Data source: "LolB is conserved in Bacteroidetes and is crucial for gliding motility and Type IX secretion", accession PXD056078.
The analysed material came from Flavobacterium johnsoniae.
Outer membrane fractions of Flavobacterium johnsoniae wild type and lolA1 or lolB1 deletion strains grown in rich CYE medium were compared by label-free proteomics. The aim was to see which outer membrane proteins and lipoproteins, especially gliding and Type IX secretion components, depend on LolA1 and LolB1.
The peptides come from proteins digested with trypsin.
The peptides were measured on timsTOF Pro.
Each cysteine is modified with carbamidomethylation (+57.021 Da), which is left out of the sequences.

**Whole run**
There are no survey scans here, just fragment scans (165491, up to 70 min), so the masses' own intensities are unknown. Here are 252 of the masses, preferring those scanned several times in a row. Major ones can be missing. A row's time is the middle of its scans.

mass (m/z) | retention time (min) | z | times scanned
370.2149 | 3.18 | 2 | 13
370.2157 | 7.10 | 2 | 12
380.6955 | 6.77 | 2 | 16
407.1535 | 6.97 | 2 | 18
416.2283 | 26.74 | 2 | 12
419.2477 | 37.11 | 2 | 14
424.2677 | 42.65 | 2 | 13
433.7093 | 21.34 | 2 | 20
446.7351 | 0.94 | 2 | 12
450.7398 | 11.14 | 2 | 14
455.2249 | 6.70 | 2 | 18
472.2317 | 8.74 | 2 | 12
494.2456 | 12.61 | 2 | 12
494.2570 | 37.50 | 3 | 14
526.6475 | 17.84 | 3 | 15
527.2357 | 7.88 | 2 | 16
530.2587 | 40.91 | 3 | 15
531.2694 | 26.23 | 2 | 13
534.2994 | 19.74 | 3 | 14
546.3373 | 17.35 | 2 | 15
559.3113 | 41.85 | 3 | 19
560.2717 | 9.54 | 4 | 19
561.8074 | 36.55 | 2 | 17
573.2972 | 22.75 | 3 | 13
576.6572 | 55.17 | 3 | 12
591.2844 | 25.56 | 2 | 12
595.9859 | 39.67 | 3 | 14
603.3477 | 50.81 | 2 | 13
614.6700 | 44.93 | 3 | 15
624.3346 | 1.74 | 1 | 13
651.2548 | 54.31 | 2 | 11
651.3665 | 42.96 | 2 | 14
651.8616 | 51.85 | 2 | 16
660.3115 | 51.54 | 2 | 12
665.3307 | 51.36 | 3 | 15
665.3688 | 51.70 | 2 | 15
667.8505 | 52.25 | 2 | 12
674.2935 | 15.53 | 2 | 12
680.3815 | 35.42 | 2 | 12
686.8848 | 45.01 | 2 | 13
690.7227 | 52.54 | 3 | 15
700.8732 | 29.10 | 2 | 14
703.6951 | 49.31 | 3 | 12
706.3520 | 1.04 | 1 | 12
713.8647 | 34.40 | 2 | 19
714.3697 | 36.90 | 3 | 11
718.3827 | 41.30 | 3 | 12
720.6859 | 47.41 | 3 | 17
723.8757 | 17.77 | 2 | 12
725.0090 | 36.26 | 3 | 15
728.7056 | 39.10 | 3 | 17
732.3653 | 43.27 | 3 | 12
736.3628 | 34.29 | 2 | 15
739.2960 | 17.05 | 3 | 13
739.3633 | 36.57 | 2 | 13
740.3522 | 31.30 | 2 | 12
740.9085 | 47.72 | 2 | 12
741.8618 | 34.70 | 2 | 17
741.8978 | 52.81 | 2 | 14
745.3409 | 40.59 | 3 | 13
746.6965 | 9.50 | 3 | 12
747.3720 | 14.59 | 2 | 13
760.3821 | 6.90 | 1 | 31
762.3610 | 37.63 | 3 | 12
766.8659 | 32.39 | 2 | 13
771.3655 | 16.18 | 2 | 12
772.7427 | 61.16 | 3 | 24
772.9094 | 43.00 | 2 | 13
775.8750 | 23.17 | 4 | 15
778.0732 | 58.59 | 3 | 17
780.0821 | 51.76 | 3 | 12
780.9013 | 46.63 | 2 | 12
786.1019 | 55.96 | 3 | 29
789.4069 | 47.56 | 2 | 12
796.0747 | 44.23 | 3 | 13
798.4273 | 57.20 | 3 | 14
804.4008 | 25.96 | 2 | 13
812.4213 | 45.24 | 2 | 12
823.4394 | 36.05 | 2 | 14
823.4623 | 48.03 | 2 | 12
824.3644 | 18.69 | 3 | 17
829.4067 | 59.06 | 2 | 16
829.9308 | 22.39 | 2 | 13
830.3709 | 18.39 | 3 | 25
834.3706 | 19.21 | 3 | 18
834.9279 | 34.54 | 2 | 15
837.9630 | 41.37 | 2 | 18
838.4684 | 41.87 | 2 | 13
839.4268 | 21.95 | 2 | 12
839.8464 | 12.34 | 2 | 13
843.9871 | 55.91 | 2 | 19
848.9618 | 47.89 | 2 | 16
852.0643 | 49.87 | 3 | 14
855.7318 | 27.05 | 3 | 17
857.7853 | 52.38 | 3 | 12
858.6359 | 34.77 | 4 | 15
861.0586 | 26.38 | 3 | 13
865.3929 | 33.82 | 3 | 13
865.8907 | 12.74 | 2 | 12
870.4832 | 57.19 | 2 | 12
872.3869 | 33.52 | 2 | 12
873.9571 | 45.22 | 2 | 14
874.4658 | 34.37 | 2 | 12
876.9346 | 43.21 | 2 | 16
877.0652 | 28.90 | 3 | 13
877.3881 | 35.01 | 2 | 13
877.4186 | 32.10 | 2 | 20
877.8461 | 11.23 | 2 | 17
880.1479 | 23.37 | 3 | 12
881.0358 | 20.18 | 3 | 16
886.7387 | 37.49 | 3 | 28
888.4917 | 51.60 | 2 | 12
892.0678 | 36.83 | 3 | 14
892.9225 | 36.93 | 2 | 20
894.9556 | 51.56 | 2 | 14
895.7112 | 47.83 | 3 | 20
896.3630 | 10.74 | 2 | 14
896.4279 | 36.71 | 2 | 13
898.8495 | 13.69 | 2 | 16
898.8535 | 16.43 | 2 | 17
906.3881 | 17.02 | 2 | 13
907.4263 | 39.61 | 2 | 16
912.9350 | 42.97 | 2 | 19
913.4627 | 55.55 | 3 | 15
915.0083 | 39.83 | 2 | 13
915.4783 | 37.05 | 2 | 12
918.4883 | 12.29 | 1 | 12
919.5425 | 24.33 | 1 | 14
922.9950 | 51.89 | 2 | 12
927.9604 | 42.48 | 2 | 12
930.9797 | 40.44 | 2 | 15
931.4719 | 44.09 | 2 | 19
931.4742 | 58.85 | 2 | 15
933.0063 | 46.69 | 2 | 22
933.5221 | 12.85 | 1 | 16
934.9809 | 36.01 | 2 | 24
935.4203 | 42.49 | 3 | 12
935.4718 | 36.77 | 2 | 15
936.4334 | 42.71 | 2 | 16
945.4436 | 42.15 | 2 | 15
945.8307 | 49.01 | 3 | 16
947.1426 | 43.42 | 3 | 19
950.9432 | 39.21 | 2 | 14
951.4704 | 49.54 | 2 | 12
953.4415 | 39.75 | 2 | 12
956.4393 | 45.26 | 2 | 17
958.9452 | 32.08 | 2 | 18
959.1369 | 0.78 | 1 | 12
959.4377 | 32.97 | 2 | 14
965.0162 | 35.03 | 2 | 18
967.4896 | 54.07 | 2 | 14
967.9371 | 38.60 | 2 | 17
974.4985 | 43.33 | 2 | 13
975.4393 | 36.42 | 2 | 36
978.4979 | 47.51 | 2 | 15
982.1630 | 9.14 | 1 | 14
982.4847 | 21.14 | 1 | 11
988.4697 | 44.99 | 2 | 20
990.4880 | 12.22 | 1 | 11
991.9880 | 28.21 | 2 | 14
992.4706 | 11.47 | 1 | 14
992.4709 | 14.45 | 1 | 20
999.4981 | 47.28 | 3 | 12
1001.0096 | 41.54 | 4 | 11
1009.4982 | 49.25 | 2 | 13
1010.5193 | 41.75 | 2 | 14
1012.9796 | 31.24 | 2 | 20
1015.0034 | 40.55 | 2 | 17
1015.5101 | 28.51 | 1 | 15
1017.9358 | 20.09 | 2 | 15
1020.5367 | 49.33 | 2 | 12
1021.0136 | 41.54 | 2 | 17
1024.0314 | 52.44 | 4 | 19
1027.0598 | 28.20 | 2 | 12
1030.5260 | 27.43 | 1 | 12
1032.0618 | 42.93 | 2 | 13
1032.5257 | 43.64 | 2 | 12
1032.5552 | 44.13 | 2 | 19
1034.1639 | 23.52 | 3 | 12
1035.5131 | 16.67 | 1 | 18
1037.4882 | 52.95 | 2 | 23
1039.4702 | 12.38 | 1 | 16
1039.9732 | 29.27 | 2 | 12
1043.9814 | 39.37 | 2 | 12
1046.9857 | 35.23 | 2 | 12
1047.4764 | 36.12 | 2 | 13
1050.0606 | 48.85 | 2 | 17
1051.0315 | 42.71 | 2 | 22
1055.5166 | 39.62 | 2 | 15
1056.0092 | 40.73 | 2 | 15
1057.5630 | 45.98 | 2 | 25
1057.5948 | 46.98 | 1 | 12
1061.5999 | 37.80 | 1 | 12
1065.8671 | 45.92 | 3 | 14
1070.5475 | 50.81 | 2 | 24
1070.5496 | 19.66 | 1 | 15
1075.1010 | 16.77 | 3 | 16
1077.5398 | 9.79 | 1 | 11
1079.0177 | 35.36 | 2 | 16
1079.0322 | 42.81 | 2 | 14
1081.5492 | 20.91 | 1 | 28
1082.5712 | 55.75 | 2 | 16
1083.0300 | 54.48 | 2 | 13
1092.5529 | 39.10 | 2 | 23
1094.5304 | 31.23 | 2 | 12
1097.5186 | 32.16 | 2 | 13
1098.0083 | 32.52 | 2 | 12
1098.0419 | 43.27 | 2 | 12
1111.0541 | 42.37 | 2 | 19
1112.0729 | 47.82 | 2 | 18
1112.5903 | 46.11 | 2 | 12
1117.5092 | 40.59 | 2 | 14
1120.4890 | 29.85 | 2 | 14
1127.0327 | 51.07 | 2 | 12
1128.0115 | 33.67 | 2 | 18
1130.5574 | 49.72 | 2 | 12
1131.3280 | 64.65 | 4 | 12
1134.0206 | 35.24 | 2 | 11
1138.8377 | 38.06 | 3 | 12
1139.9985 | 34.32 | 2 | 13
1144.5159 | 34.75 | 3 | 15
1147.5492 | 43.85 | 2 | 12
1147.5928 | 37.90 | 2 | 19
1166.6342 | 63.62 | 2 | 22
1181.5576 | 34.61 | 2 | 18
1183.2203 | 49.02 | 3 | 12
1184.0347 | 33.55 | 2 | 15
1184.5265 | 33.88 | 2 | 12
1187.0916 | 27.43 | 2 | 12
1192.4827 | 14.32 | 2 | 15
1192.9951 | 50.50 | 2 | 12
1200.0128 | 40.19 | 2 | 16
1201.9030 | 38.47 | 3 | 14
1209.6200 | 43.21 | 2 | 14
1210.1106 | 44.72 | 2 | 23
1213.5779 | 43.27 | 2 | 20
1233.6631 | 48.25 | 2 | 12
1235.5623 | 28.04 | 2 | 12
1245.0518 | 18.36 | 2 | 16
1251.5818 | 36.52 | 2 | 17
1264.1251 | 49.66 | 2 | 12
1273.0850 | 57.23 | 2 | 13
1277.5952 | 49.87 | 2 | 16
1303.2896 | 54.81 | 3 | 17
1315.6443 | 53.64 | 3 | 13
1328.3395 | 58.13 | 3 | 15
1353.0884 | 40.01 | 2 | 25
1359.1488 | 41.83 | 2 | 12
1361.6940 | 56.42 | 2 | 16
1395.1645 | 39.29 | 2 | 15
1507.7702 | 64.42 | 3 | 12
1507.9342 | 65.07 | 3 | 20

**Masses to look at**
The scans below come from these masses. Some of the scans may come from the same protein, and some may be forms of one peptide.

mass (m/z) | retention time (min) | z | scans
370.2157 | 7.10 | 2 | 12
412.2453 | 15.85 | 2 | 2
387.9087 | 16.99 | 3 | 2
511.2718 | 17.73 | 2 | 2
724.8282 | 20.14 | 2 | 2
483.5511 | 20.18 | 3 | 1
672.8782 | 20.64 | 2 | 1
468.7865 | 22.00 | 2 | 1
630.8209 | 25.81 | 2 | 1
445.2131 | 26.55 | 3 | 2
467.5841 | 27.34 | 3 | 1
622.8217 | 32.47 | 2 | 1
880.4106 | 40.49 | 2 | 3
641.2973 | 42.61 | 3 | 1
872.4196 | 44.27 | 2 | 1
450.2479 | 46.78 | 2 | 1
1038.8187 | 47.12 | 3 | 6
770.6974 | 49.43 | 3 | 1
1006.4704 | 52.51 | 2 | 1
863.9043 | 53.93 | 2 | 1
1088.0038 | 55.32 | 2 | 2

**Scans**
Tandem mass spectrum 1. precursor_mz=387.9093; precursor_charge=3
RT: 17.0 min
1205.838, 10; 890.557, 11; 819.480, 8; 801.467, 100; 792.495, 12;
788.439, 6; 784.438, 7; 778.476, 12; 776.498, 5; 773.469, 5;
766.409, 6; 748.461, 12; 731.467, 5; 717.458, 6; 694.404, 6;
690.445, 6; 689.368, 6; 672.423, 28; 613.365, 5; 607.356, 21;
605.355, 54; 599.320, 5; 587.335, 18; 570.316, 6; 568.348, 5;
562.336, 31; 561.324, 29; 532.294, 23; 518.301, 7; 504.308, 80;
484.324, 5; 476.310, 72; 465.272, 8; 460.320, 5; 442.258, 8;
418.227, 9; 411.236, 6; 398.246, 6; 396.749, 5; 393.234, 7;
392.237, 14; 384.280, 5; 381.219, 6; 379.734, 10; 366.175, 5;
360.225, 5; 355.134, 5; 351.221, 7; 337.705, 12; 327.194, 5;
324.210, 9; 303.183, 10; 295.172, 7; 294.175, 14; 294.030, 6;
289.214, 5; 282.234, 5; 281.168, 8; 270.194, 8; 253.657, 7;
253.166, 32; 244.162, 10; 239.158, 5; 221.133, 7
Ion assignments:
253.166 → b2-NH3
270.194 → b2
281.168 → b4 2+
337.705 → b5 2+
381.219 → b3-NH3
398.246 → b3
561.324 → b4
773.469 → b6
Putative peptide: LRQYIVKNK, probability 0.45; or LRPHTLTVPK, probability 0.15; or another sequence or form, probability 0.40
Source protein: Alpha-1,4-N-acetylgalactosamine transferase (BKM63_02860, A0A1J7BWZ2), if the peptide is right

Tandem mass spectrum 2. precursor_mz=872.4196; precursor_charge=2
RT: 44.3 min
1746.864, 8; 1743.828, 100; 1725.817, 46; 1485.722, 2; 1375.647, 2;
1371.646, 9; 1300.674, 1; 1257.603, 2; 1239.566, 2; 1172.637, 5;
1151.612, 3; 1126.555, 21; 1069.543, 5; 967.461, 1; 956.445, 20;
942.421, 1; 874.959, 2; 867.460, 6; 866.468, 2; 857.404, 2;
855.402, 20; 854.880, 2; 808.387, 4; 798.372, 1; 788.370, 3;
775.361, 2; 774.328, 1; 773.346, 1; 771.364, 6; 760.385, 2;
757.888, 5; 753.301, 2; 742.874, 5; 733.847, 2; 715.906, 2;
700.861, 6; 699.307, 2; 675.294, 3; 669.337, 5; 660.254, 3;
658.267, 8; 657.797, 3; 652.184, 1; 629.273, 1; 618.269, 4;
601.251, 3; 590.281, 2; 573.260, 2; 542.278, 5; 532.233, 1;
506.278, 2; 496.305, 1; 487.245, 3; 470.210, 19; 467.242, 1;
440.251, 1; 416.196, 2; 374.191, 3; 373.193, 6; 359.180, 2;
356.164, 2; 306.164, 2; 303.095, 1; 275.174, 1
Ion assignments:
306.164 → y2
356.164 → b3-NH3
373.193 → b3
470.210 → b5-NH3
506.278 → y4
590.281 → a6
601.251 → b6-NH3
618.269 → b6
658.267 → b7-NH3
669.337 → y5
675.294 → b7
733.847 → y14-H2O 2+
742.874 → y14 2+
760.385 → a8
771.364 → b8-NH3
788.370 → b8
798.372 → y6
808.387 → y15 2+
855.402 → y7
956.445 → y8
1069.543 → y9
1126.555 → y10
1239.566 → y11-H2O
1257.603 → y11
1371.646 → y13
1743.828 → parent
Putative peptide: QMLGGMGITGEYSIMR, probability 0.99
Source protein: glutaryl-CoA dehydrogenase (ETF) (Fjoh_1290, A5FKE5)

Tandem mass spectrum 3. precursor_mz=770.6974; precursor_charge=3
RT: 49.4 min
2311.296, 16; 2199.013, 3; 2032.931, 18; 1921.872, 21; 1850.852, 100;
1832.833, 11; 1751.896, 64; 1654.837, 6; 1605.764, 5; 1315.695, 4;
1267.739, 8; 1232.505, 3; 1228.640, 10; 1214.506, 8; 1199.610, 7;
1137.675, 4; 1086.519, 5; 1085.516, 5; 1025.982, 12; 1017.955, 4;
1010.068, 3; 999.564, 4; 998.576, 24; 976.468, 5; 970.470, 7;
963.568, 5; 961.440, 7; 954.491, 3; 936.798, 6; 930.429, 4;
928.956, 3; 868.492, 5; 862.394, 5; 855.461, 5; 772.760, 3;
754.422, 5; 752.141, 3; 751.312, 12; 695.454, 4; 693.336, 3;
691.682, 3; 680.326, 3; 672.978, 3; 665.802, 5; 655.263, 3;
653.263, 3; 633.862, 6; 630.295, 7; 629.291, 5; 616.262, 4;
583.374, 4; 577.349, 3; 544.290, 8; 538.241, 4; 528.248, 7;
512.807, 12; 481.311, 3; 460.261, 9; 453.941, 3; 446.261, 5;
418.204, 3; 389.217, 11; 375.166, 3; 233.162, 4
Ion assignments:
233.162 → a2
389.217 → b3
460.261 → b4
528.248 → y4
629.291 → y5
653.263 → int PDYYN
855.461 → y7
961.440 → y16 2+
970.470 → y8
1085.516 → y9
1086.519 → y9 13C
1832.833 → y15-H2O
1850.852 → y15
1921.872 → y16
2032.931 → y17-NH3
Putative peptide: LFQAPDYYNLDDLLTDEHK, probability 0.90
Source protein: glutaryl-CoA dehydrogenase (ETF) (Fjoh_1290, A5FKE5)

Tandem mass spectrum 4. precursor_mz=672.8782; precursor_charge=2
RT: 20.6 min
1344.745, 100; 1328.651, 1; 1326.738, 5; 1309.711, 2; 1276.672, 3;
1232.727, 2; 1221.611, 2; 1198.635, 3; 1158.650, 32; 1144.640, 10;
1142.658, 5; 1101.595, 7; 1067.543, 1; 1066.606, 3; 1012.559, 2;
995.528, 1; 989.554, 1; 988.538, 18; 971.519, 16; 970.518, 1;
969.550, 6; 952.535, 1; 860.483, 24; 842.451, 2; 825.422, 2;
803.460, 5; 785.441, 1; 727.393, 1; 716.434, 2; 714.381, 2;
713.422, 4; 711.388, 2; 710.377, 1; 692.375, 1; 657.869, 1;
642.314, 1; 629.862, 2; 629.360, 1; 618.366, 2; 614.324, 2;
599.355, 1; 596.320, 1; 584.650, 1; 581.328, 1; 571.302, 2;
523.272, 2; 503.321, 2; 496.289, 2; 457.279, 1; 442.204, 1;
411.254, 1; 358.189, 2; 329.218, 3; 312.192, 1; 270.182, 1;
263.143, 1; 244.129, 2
Ion assignments: none made
Putative peptide: unidentified

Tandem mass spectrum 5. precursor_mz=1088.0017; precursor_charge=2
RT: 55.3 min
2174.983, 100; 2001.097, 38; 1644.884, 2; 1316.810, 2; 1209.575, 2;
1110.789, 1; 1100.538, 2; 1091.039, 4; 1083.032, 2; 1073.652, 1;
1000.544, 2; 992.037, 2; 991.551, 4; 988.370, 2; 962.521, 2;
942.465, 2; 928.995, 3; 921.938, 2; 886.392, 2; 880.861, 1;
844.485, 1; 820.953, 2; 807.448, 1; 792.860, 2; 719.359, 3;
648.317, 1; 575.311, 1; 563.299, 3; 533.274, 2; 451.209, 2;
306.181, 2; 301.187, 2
Ion assignments:
306.181 → a3
575.311 → y5
648.317 → b6
719.359 → b7
792.860 → y15 2+
942.465 → b10-H2O
Putative peptide: YGIAWGAIGAAMDCYDTALR, probability 0.60; or another sequence or form, probability 0.40
Source protein: glutaryl-CoA dehydrogenase (ETF) (Fjoh_1290, A5FKE5), if the peptide is right

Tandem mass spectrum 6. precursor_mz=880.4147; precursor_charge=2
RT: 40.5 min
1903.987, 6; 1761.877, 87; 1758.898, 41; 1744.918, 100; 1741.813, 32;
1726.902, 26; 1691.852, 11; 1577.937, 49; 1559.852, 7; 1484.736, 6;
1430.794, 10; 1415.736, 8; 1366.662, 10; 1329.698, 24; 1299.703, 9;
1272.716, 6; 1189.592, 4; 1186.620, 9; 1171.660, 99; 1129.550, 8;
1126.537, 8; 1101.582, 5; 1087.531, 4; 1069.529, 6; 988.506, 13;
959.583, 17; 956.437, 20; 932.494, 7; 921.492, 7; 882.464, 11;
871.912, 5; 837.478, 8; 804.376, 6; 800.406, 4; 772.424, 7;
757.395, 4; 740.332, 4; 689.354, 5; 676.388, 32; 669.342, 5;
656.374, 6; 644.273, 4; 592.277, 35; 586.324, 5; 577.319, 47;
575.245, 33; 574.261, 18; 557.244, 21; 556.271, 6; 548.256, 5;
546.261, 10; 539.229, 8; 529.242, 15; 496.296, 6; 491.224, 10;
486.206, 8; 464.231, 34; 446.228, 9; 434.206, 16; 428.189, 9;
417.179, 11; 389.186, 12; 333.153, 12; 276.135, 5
Relative to scan 2, the neutral mass is about 15.99 Da heavier. Shared peaks include that scan's y5, y8, y9 and y10. Shifted by that mass: scan 2's b3 to 389.186, b8 to 804.376.
Ion assignments:
389.186 → b3
428.189 → b4-H2O
486.206 → b5-NH3
669.342 → y5
804.376 → b8
871.912 → parent-NH3 2+
956.437 → y8
1069.529 → y9
1126.537 → y10
1484.736 → y14
Putative peptide: QM(ox)LGGMGITGEYSIMR, probability 0.85; or another sequence or form, probability 0.15
Source protein: glutaryl-CoA dehydrogenase (ETF) (Fjoh_1290, A5FKE5)

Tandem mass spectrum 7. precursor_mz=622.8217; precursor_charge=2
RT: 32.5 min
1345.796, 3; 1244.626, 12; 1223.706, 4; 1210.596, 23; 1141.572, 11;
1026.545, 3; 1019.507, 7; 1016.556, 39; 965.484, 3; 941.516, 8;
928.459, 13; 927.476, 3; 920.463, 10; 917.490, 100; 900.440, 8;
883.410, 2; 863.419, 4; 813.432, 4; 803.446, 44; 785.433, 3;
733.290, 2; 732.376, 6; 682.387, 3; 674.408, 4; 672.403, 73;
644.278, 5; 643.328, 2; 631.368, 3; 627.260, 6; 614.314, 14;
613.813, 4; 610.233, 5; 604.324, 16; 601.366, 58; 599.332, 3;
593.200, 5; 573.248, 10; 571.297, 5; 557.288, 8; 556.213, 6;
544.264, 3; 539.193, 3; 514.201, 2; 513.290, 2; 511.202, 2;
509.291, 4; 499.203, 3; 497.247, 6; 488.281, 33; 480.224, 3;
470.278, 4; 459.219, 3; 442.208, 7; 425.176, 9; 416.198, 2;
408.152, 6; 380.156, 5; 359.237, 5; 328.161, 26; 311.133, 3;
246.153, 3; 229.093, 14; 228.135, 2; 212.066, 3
Ion assignments:
212.066 → b2-NH3
229.093 → b2
246.153 → y2
311.133 → b3-NH3
328.161 → b3
359.237 → y3
416.198 → int VNMA
425.176 → b4-NH3
442.208 → b4
470.278 → y4-H2O
488.281 → y4
556.213 → b5-NH3
557.288 → y10-NH3 2+
573.248 → b5
601.366 → y5
613.813 → parent-H2O 2+
614.314 → parent-NH3 2+
627.260 → b6-NH3
644.278 → b6
672.403 → y6
785.433 → y7-H2O
803.446 → y7
917.490 → y8
1016.556 → y9
Putative peptide: NNVNMAIEIAR, probability 0.99
Source protein: glutaryl-CoA dehydrogenase (ETF) (Fjoh_1290, A5FKE5)

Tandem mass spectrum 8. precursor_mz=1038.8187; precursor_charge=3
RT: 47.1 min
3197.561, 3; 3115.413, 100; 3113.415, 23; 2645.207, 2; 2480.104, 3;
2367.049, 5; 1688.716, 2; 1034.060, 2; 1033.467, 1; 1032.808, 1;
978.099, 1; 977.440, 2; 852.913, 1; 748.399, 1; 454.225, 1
Ion assignments:
454.225 → b5-H2O
748.399 → b7
977.440 → y27 3+
1032.808 → parent-H2O 3+
2367.049 → y22
2480.104 → y23
Putative peptide: LATGEYIGCFGLTEPDHGSDPGSMITNFK, probability 0.60; or another sequence or form, probability 0.40
Source protein: glutaryl-CoA dehydrogenase (ETF) (Fjoh_1290, A5FKE5), if the peptide is right

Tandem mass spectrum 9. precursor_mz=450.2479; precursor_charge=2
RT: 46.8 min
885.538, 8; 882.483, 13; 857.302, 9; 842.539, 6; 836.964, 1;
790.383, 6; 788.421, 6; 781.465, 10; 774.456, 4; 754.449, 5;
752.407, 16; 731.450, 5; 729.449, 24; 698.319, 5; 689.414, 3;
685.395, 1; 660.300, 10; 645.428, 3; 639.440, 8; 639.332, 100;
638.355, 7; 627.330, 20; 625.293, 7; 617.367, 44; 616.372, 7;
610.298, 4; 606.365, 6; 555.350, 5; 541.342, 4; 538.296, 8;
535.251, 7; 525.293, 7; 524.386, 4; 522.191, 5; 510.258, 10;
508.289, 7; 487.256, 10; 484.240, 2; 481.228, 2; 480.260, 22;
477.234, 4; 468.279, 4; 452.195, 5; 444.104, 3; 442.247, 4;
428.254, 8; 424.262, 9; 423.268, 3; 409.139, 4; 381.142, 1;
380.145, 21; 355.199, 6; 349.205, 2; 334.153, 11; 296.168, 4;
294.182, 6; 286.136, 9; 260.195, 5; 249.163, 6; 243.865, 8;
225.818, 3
Ion assignments:
260.195 → y2
380.145 → int DTY
423.268 → y3
477.234 → b4
639.332 → y5
752.407 → y6
Putative peptide: FIDTYIK, probability 0.75; or another sequence or form, probability 0.25
Source protein: AhpC/TSA family protein (SAMN05444388_1246, A0A1M5W6B3), if the peptide is right

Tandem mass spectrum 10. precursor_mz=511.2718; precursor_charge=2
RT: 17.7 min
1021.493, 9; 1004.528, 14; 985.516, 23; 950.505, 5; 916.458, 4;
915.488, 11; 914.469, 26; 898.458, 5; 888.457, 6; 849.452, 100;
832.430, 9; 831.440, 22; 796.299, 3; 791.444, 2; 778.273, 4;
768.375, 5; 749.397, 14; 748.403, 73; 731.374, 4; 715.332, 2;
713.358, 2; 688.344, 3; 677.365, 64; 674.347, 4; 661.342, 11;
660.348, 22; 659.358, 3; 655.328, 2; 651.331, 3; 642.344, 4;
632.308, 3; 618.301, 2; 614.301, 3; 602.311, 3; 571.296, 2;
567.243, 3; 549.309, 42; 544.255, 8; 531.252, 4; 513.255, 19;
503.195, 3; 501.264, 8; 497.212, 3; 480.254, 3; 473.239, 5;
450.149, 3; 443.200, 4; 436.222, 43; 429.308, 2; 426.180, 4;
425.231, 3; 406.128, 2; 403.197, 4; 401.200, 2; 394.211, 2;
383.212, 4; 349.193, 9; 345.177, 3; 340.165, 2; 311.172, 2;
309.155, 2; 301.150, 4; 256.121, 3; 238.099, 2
Ion assignments:
301.150 → int TAQ
345.177 → b4
349.193 → y3
425.231 → y8 2+
436.222 → y4
473.239 → b5
549.309 → y5
659.358 → y6-H2O
660.348 → y6-NH3
677.365 → y6
731.374 → y7-NH3
748.403 → y7
831.440 → y8-H2O
832.430 → y8-NH3
849.452 → y8
950.505 → y9
Putative peptide: ATTAQISMAK, probability 0.99
Source protein: glutaryl-CoA dehydrogenase (ETF) (Fjoh_1290, A5FKE5)

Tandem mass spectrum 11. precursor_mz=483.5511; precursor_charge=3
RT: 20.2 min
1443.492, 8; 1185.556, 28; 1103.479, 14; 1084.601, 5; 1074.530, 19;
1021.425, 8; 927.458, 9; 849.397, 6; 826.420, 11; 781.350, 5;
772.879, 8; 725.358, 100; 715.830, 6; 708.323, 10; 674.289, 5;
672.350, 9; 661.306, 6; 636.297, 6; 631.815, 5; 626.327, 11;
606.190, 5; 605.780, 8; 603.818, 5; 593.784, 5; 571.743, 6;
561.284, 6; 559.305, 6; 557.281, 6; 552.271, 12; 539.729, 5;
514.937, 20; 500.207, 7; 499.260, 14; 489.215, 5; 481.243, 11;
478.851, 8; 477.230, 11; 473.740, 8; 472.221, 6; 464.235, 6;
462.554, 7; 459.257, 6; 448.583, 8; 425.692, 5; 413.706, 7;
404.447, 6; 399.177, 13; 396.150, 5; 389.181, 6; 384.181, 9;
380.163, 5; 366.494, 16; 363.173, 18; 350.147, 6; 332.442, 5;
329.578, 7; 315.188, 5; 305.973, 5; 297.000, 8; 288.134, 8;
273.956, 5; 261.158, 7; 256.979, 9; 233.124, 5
Ion assignments:
261.158 → y2
413.706 → y7 2+
464.235 → y8 2+
481.243 → y4-H2O
499.260 → y4
557.281 → y10-H2O 2+
708.323 → y6-NH3
725.358 → y6
826.420 → y7
927.458 → y8
1074.530 → y9
Putative peptide: GMEGFTTPETHNK, probability 0.99
Source protein: glutaryl-CoA dehydrogenase (ETF) (Fjoh_1290, A5FKE5)

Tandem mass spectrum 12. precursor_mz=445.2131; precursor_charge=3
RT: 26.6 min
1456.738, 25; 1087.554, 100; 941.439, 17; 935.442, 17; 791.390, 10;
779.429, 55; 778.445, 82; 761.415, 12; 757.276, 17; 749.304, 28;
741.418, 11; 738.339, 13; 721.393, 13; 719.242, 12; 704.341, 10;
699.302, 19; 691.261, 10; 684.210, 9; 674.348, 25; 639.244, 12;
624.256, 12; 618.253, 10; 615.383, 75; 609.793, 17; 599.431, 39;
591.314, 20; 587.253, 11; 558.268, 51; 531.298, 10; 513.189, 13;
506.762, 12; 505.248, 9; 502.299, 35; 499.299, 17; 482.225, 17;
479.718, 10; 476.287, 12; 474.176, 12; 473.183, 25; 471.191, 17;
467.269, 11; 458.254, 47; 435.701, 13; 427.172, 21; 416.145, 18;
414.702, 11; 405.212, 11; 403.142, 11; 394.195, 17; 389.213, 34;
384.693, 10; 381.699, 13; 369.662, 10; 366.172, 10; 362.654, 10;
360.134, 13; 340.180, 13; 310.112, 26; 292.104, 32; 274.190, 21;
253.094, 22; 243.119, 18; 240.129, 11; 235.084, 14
Ion assignments:
310.112 → int GDH
389.213 → y4
458.254 → y8 2+
502.299 → y5
506.762 → y9-H2O 2+
609.793 → y11 2+
615.383 → y6
719.242 → b6
761.415 → y7-NH3
778.445 → y7
1087.554 → y10
Putative peptide: DMGDHYLLNGAK, probability 0.99
Source protein: glutaryl-CoA dehydrogenase (ETF) (Fjoh_1290, A5FKE5)

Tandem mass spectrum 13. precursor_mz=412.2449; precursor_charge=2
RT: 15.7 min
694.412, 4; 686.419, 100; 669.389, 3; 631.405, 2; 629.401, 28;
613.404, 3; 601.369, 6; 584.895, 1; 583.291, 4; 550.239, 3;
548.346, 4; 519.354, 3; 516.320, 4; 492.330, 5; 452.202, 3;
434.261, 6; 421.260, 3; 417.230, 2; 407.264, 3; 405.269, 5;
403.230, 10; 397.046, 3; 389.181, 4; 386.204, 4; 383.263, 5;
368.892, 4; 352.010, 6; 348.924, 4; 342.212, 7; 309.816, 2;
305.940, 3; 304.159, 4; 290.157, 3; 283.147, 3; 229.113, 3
Ion assignments:
290.157 → b3-H2O
304.159 → y2
383.263 → int GLIV
386.204 → y3-NH3
403.230 → y3
421.260 → b4
516.320 → y4
629.401 → y5
669.389 → y6-NH3
686.419 → y6
Putative peptide: HGLIVER, probability 0.99
Source protein: glutaryl-CoA dehydrogenase (ETF) (Fjoh_1290, A5FKE5)

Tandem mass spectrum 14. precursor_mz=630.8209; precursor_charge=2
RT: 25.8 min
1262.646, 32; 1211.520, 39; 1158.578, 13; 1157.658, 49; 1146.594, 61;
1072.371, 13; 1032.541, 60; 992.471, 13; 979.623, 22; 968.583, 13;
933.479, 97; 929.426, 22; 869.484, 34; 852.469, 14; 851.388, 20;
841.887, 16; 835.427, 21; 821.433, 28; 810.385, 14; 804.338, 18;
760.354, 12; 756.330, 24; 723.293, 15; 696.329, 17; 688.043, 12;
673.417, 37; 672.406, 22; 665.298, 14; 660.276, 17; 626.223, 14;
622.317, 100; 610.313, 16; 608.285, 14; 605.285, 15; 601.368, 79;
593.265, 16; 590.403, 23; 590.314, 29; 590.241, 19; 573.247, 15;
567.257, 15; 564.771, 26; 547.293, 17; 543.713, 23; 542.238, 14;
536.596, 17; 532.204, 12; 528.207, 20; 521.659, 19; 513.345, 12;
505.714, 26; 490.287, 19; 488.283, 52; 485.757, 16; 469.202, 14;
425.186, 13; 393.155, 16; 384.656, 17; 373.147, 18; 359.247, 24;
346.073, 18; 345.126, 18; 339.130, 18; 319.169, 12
Against scan 7, this peptide measures about 16.00 Da heavier. The peaks in common include scan 7's y4, y5 and y6. Moved by the same mass: that scan's b6 to 660.276, y8 to 933.479, y9 to 1032.541.
Ion assignments:
488.283 → y4
601.368 → y5
622.317 → parent-NH3 2+
660.276 → b6
672.406 → y6
756.330 → b7-NH3
869.484 → y8-CH4SO
933.479 → y8
1032.541 → y9
1146.594 → y10
Putative peptide: NNVNM(ox)AIEIAR, probability 0.99
Source protein: glutaryl-CoA dehydrogenase (ETF) (Fjoh_1290, A5FKE5)

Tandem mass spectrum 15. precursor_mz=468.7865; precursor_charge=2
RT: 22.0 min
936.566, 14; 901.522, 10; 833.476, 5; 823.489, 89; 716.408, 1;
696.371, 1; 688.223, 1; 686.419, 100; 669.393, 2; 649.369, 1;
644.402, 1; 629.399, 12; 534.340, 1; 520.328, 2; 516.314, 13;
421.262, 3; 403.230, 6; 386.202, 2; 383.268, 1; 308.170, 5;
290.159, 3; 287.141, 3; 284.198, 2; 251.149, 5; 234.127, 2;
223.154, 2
Against scan 13, this peptide measures about 113.08 Da heavier. Shared peaks include that scan's y3, y4, y5 and y6. Shifted by that mass: that scan's b4 to 534.340 (b5 here).
Ion assignments:
223.154 → a2
251.149 → b2
284.198 → int GLI
290.159 → b3-H2O
308.170 → b3
383.268 → int GLIV
386.202 → y3-NH3
403.230 → y3
516.314 → y4
534.340 → b5
629.399 → y5
669.393 → y6-NH3
686.419 → y6
936.566 → parent
Putative peptide: IHGLIVER, probability 0.99
Source protein: glutaryl-CoA dehydrogenase (ETF) (Fjoh_1290, A5FKE5)

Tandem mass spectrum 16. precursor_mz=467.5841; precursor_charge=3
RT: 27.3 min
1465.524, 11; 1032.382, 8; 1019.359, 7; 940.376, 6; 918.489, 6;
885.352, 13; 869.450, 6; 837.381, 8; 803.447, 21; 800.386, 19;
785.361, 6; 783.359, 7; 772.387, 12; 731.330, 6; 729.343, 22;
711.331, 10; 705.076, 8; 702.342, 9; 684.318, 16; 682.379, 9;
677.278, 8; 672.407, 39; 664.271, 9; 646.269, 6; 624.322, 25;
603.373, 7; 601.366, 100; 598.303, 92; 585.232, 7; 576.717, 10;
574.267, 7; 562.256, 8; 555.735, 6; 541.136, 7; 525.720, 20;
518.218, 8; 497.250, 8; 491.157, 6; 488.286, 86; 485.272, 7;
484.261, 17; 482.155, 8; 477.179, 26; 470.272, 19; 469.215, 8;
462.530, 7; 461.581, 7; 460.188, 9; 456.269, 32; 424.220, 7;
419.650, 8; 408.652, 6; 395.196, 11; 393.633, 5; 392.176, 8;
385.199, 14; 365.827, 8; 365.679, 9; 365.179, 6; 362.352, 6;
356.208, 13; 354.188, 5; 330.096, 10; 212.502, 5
Compared with scan 7, the neutral mass is about 156.10 Da heavier. The peaks in common include that scan's y4, y5, y6 and y7. Moved by the same mass: that scan's b2 to 385.199 (b3 here), b3 to 484.261 (b4 here), b4 to 598.303 (b5 here), b5 to 729.343 (b6 here), b6 to 800.386 (b7 here).
Ion assignments:
365.179 → b6 2+
385.199 → b3
392.176 → b7-NH3 2+
456.269 → a4
461.581 → parent-H2O 3+
470.272 → y4-H2O
484.261 → b4
488.286 → y4
598.303 → b5
601.366 → y5
672.407 → y6
711.331 → b6-H2O
729.343 → b6
772.387 → a7
783.359 → b7-NH3
800.386 → b7
803.447 → y7
Putative peptide: RNNVNMAIEIAR, probability 0.99
Source protein: glutaryl-CoA dehydrogenase (ETF) (Fjoh_1290, A5FKE5)

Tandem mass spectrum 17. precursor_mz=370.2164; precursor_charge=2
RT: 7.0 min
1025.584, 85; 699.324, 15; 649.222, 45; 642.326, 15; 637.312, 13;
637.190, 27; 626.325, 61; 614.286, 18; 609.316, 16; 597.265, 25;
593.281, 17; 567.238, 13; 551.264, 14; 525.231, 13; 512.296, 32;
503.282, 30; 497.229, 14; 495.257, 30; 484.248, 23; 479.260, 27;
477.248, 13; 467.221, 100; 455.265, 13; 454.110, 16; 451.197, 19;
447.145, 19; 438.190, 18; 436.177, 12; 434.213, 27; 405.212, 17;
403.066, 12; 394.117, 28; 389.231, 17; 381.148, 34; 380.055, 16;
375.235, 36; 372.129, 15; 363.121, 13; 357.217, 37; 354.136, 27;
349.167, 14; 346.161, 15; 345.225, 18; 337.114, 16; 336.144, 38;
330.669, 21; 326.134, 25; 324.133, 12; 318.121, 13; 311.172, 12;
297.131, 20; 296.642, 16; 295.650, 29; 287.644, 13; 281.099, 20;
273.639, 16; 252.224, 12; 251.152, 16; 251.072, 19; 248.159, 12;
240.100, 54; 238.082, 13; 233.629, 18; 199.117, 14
Ion assignments: none made
Putative peptide: unassigned

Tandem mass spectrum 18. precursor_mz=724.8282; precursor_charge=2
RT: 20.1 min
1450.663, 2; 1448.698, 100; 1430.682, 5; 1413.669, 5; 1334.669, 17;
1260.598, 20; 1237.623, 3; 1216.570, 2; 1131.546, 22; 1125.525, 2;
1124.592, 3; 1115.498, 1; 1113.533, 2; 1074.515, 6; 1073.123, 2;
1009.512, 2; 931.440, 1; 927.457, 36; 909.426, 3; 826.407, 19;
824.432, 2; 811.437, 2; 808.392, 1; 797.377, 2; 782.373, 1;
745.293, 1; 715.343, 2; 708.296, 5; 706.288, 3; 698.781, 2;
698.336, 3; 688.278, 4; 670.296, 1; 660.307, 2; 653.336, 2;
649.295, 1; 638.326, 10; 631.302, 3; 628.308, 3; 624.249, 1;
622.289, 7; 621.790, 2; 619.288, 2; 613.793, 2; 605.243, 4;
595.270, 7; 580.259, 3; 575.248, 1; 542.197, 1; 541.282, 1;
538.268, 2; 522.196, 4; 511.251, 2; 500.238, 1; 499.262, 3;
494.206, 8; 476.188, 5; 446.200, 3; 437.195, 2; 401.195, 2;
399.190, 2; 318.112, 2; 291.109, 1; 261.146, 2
Same neutral mass as scan 11, at another charge and at about the same time. Shared peaks include that scan's y4, y7, y8 and y9.
Ion assignments:
318.112 → b3
494.206 → a5
499.262 → y4
522.196 → b5
605.243 → b6-H2O
621.790 → y11-H2O 2+
622.289 → y11-NH3 2+
628.308 → y5
706.288 → b7-H2O
808.392 → y7-H2O
826.407 → y7
927.457 → y8
1074.515 → y9
1113.533 → y10-H2O
1131.546 → y10
1260.598 → y11
Putative peptide: GMEGFTTPETHNK, probability 0.99
Source protein: glutaryl-CoA dehydrogenase (ETF) (Fjoh_1290, A5FKE5)

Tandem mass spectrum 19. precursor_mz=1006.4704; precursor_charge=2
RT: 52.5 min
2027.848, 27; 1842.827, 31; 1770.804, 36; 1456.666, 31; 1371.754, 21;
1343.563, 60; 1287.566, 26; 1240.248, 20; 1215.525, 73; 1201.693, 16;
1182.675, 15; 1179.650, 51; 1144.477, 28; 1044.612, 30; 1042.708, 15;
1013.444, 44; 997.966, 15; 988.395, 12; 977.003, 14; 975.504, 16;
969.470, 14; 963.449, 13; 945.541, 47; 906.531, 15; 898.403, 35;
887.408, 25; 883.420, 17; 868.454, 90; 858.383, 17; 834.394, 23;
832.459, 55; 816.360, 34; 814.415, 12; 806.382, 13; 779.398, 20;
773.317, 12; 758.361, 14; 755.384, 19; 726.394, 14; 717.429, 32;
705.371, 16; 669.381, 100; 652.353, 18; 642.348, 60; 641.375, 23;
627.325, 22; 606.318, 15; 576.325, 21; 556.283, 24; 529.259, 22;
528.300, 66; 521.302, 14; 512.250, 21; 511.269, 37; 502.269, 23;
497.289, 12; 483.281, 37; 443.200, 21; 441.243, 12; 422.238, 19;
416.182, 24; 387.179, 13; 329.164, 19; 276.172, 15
Ion assignments:
556.283 → b6
641.375 → a7
669.381 → b7
726.394 → b8
868.454 → b10
898.403 → y7
997.966 → parent-NH3 2+
1013.444 → y8
1144.477 → y9
1215.525 → y10
1343.563 → y12
1456.666 → y13
1770.804 → y16
Putative peptide: GIAWGAIGAAMDCYDTALR, probability 0.90
Source protein: glutaryl-CoA dehydrogenase (ETF) (Fjoh_1290, A5FKE5)

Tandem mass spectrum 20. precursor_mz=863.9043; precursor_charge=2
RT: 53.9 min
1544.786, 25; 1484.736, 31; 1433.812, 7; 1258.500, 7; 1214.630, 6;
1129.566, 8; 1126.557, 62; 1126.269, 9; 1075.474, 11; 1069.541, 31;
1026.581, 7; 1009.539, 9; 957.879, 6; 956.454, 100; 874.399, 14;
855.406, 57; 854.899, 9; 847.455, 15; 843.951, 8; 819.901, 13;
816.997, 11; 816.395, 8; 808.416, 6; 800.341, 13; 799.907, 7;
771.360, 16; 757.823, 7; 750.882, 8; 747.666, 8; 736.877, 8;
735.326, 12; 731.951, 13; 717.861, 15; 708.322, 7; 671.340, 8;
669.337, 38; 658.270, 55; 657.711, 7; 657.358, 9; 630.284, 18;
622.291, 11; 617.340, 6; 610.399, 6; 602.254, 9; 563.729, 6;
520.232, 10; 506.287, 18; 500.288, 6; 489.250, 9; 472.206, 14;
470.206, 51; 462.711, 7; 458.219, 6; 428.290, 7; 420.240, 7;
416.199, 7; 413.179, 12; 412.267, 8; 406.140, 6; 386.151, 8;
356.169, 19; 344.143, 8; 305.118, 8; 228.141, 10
Relative to scan 2, this peptide measures about 17.03 Da lighter. Shared peaks include scan 2's y5, y7, y8, y9 and y10. Moved by the same mass: that scan's b3 to 356.169, b7 to 658.270.
Ion assignments:
356.169 → b3
413.179 → b4
470.206 → b5
489.250 → y4-NH3
658.270 → b7
669.337 → y5
771.360 → b8
854.899 → parent-H2O 2+
855.406 → y7
956.454 → y8
1069.541 → y9
1126.557 → y10
1484.736 → y14
Putative peptide: (pyro)-QMLGGMGITGEYSIMR, probability 0.99
Source protein: glutaryl-CoA dehydrogenase (ETF) (Fjoh_1290, A5FKE5)

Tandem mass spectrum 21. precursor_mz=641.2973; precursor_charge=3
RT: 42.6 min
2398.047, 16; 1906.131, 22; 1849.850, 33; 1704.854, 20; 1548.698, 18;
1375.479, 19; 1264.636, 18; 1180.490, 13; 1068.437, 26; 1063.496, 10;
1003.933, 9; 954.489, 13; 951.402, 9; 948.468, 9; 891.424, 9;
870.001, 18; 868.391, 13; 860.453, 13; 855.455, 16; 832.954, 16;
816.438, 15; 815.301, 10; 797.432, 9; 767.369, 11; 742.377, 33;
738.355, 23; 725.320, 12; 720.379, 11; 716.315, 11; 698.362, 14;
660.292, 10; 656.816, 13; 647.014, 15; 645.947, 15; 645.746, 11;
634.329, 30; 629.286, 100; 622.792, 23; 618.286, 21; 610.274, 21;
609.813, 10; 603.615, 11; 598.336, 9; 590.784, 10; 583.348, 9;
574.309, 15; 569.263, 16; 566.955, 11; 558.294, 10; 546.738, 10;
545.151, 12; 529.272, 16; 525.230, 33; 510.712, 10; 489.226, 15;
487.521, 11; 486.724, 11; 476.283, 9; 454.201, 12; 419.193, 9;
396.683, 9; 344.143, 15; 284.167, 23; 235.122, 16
Ion assignments:
284.167 → y2
344.143 → int LDD
629.286 → y5
656.816 → y11 2+
738.355 → y12 2+
742.377 → y6
855.455 → y7
868.391 → y14-H2O 2+
Putative peptide: APDYYNLDDLLTDEHK, probability 0.90
Source protein: glutaryl-CoA dehydrogenase (ETF) (Fjoh_1290, A5FKE5)

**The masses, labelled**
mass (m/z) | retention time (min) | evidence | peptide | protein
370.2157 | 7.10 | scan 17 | unknown | -
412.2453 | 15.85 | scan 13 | HGLIVER | glutaryl-CoA dehydrogenase (ETF) (A5FKE5)
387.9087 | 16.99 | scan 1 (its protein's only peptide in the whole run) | LRQYIVKNK (only a guess) | Alpha-1,4-N-acetylgalactosamine transferase (A0A1J7BWZ2), if the peptide is right (rests on one peptide)
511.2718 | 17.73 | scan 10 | ATTAQISMAK | glutaryl-CoA dehydrogenase (ETF) (A5FKE5)
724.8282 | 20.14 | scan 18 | GMEGFTTPETHNK | glutaryl-CoA dehydrogenase (ETF) (A5FKE5)
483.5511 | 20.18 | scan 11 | GMEGFTTPETHNK | glutaryl-CoA dehydrogenase (ETF) (A5FKE5)
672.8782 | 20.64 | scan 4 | unknown | -
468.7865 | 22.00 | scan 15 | IHGLIVER | glutaryl-CoA dehydrogenase (ETF) (A5FKE5)
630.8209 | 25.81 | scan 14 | NNVNM(ox)AIEIAR | glutaryl-CoA dehydrogenase (ETF) (A5FKE5)
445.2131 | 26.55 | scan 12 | DMGDHYLLNGAK | glutaryl-CoA dehydrogenase (ETF) (A5FKE5)
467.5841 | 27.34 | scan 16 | RNNVNMAIEIAR | glutaryl-CoA dehydrogenase (ETF) (A5FKE5)
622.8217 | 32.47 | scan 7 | NNVNMAIEIAR | glutaryl-CoA dehydrogenase (ETF) (A5FKE5)
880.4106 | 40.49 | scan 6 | QM(ox)LGGMGITGEYSIMR | glutaryl-CoA dehydrogenase (ETF) (A5FKE5)
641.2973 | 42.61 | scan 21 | APDYYNLDDLLTDEHK | glutaryl-CoA dehydrogenase (ETF) (A5FKE5)
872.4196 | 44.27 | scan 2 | QMLGGMGITGEYSIMR | glutaryl-CoA dehydrogenase (ETF) (A5FKE5)
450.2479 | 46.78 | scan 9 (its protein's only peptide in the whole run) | FIDTYIK (uncertain) | AhpC/TSA family protein (A0A1M5W6B3), if the peptide is right (rests on one peptide)
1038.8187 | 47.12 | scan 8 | LATGEYIGCFGLTEPDHGSDPGSMITNFK (uncertain) | glutaryl-CoA dehydrogenase (ETF) (A5FKE5), if the peptide is right
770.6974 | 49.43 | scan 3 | LFQAPDYYNLDDLLTDEHK | glutaryl-CoA dehydrogenase (ETF) (A5FKE5)
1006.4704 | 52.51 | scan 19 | GIAWGAIGAAMDCYDTALR | glutaryl-CoA dehydrogenase (ETF) (A5FKE5)
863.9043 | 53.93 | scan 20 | (pyro)-QMLGGMGITGEYSIMR | glutaryl-CoA dehydrogenase (ETF) (A5FKE5)
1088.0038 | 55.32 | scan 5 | YGIAWGAIGAAMDCYDTALR (uncertain) | glutaryl-CoA dehydrogenase (ETF) (A5FKE5), if the peptide is right

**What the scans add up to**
- Scans 2, 3, 6, 7, 10, 11, 12, 13, 14, 15, 16, 18, 19, 20 and 21: 11 peptides of glutaryl-CoA dehydrogenase (ETF) (Fjoh_1290, A5FKE5). These scans cover residues 5-23, 156-167, 190-210, 253-271, 319-340 and 344-359 of its 393 residues. Scans 5 and 8 may belong here too.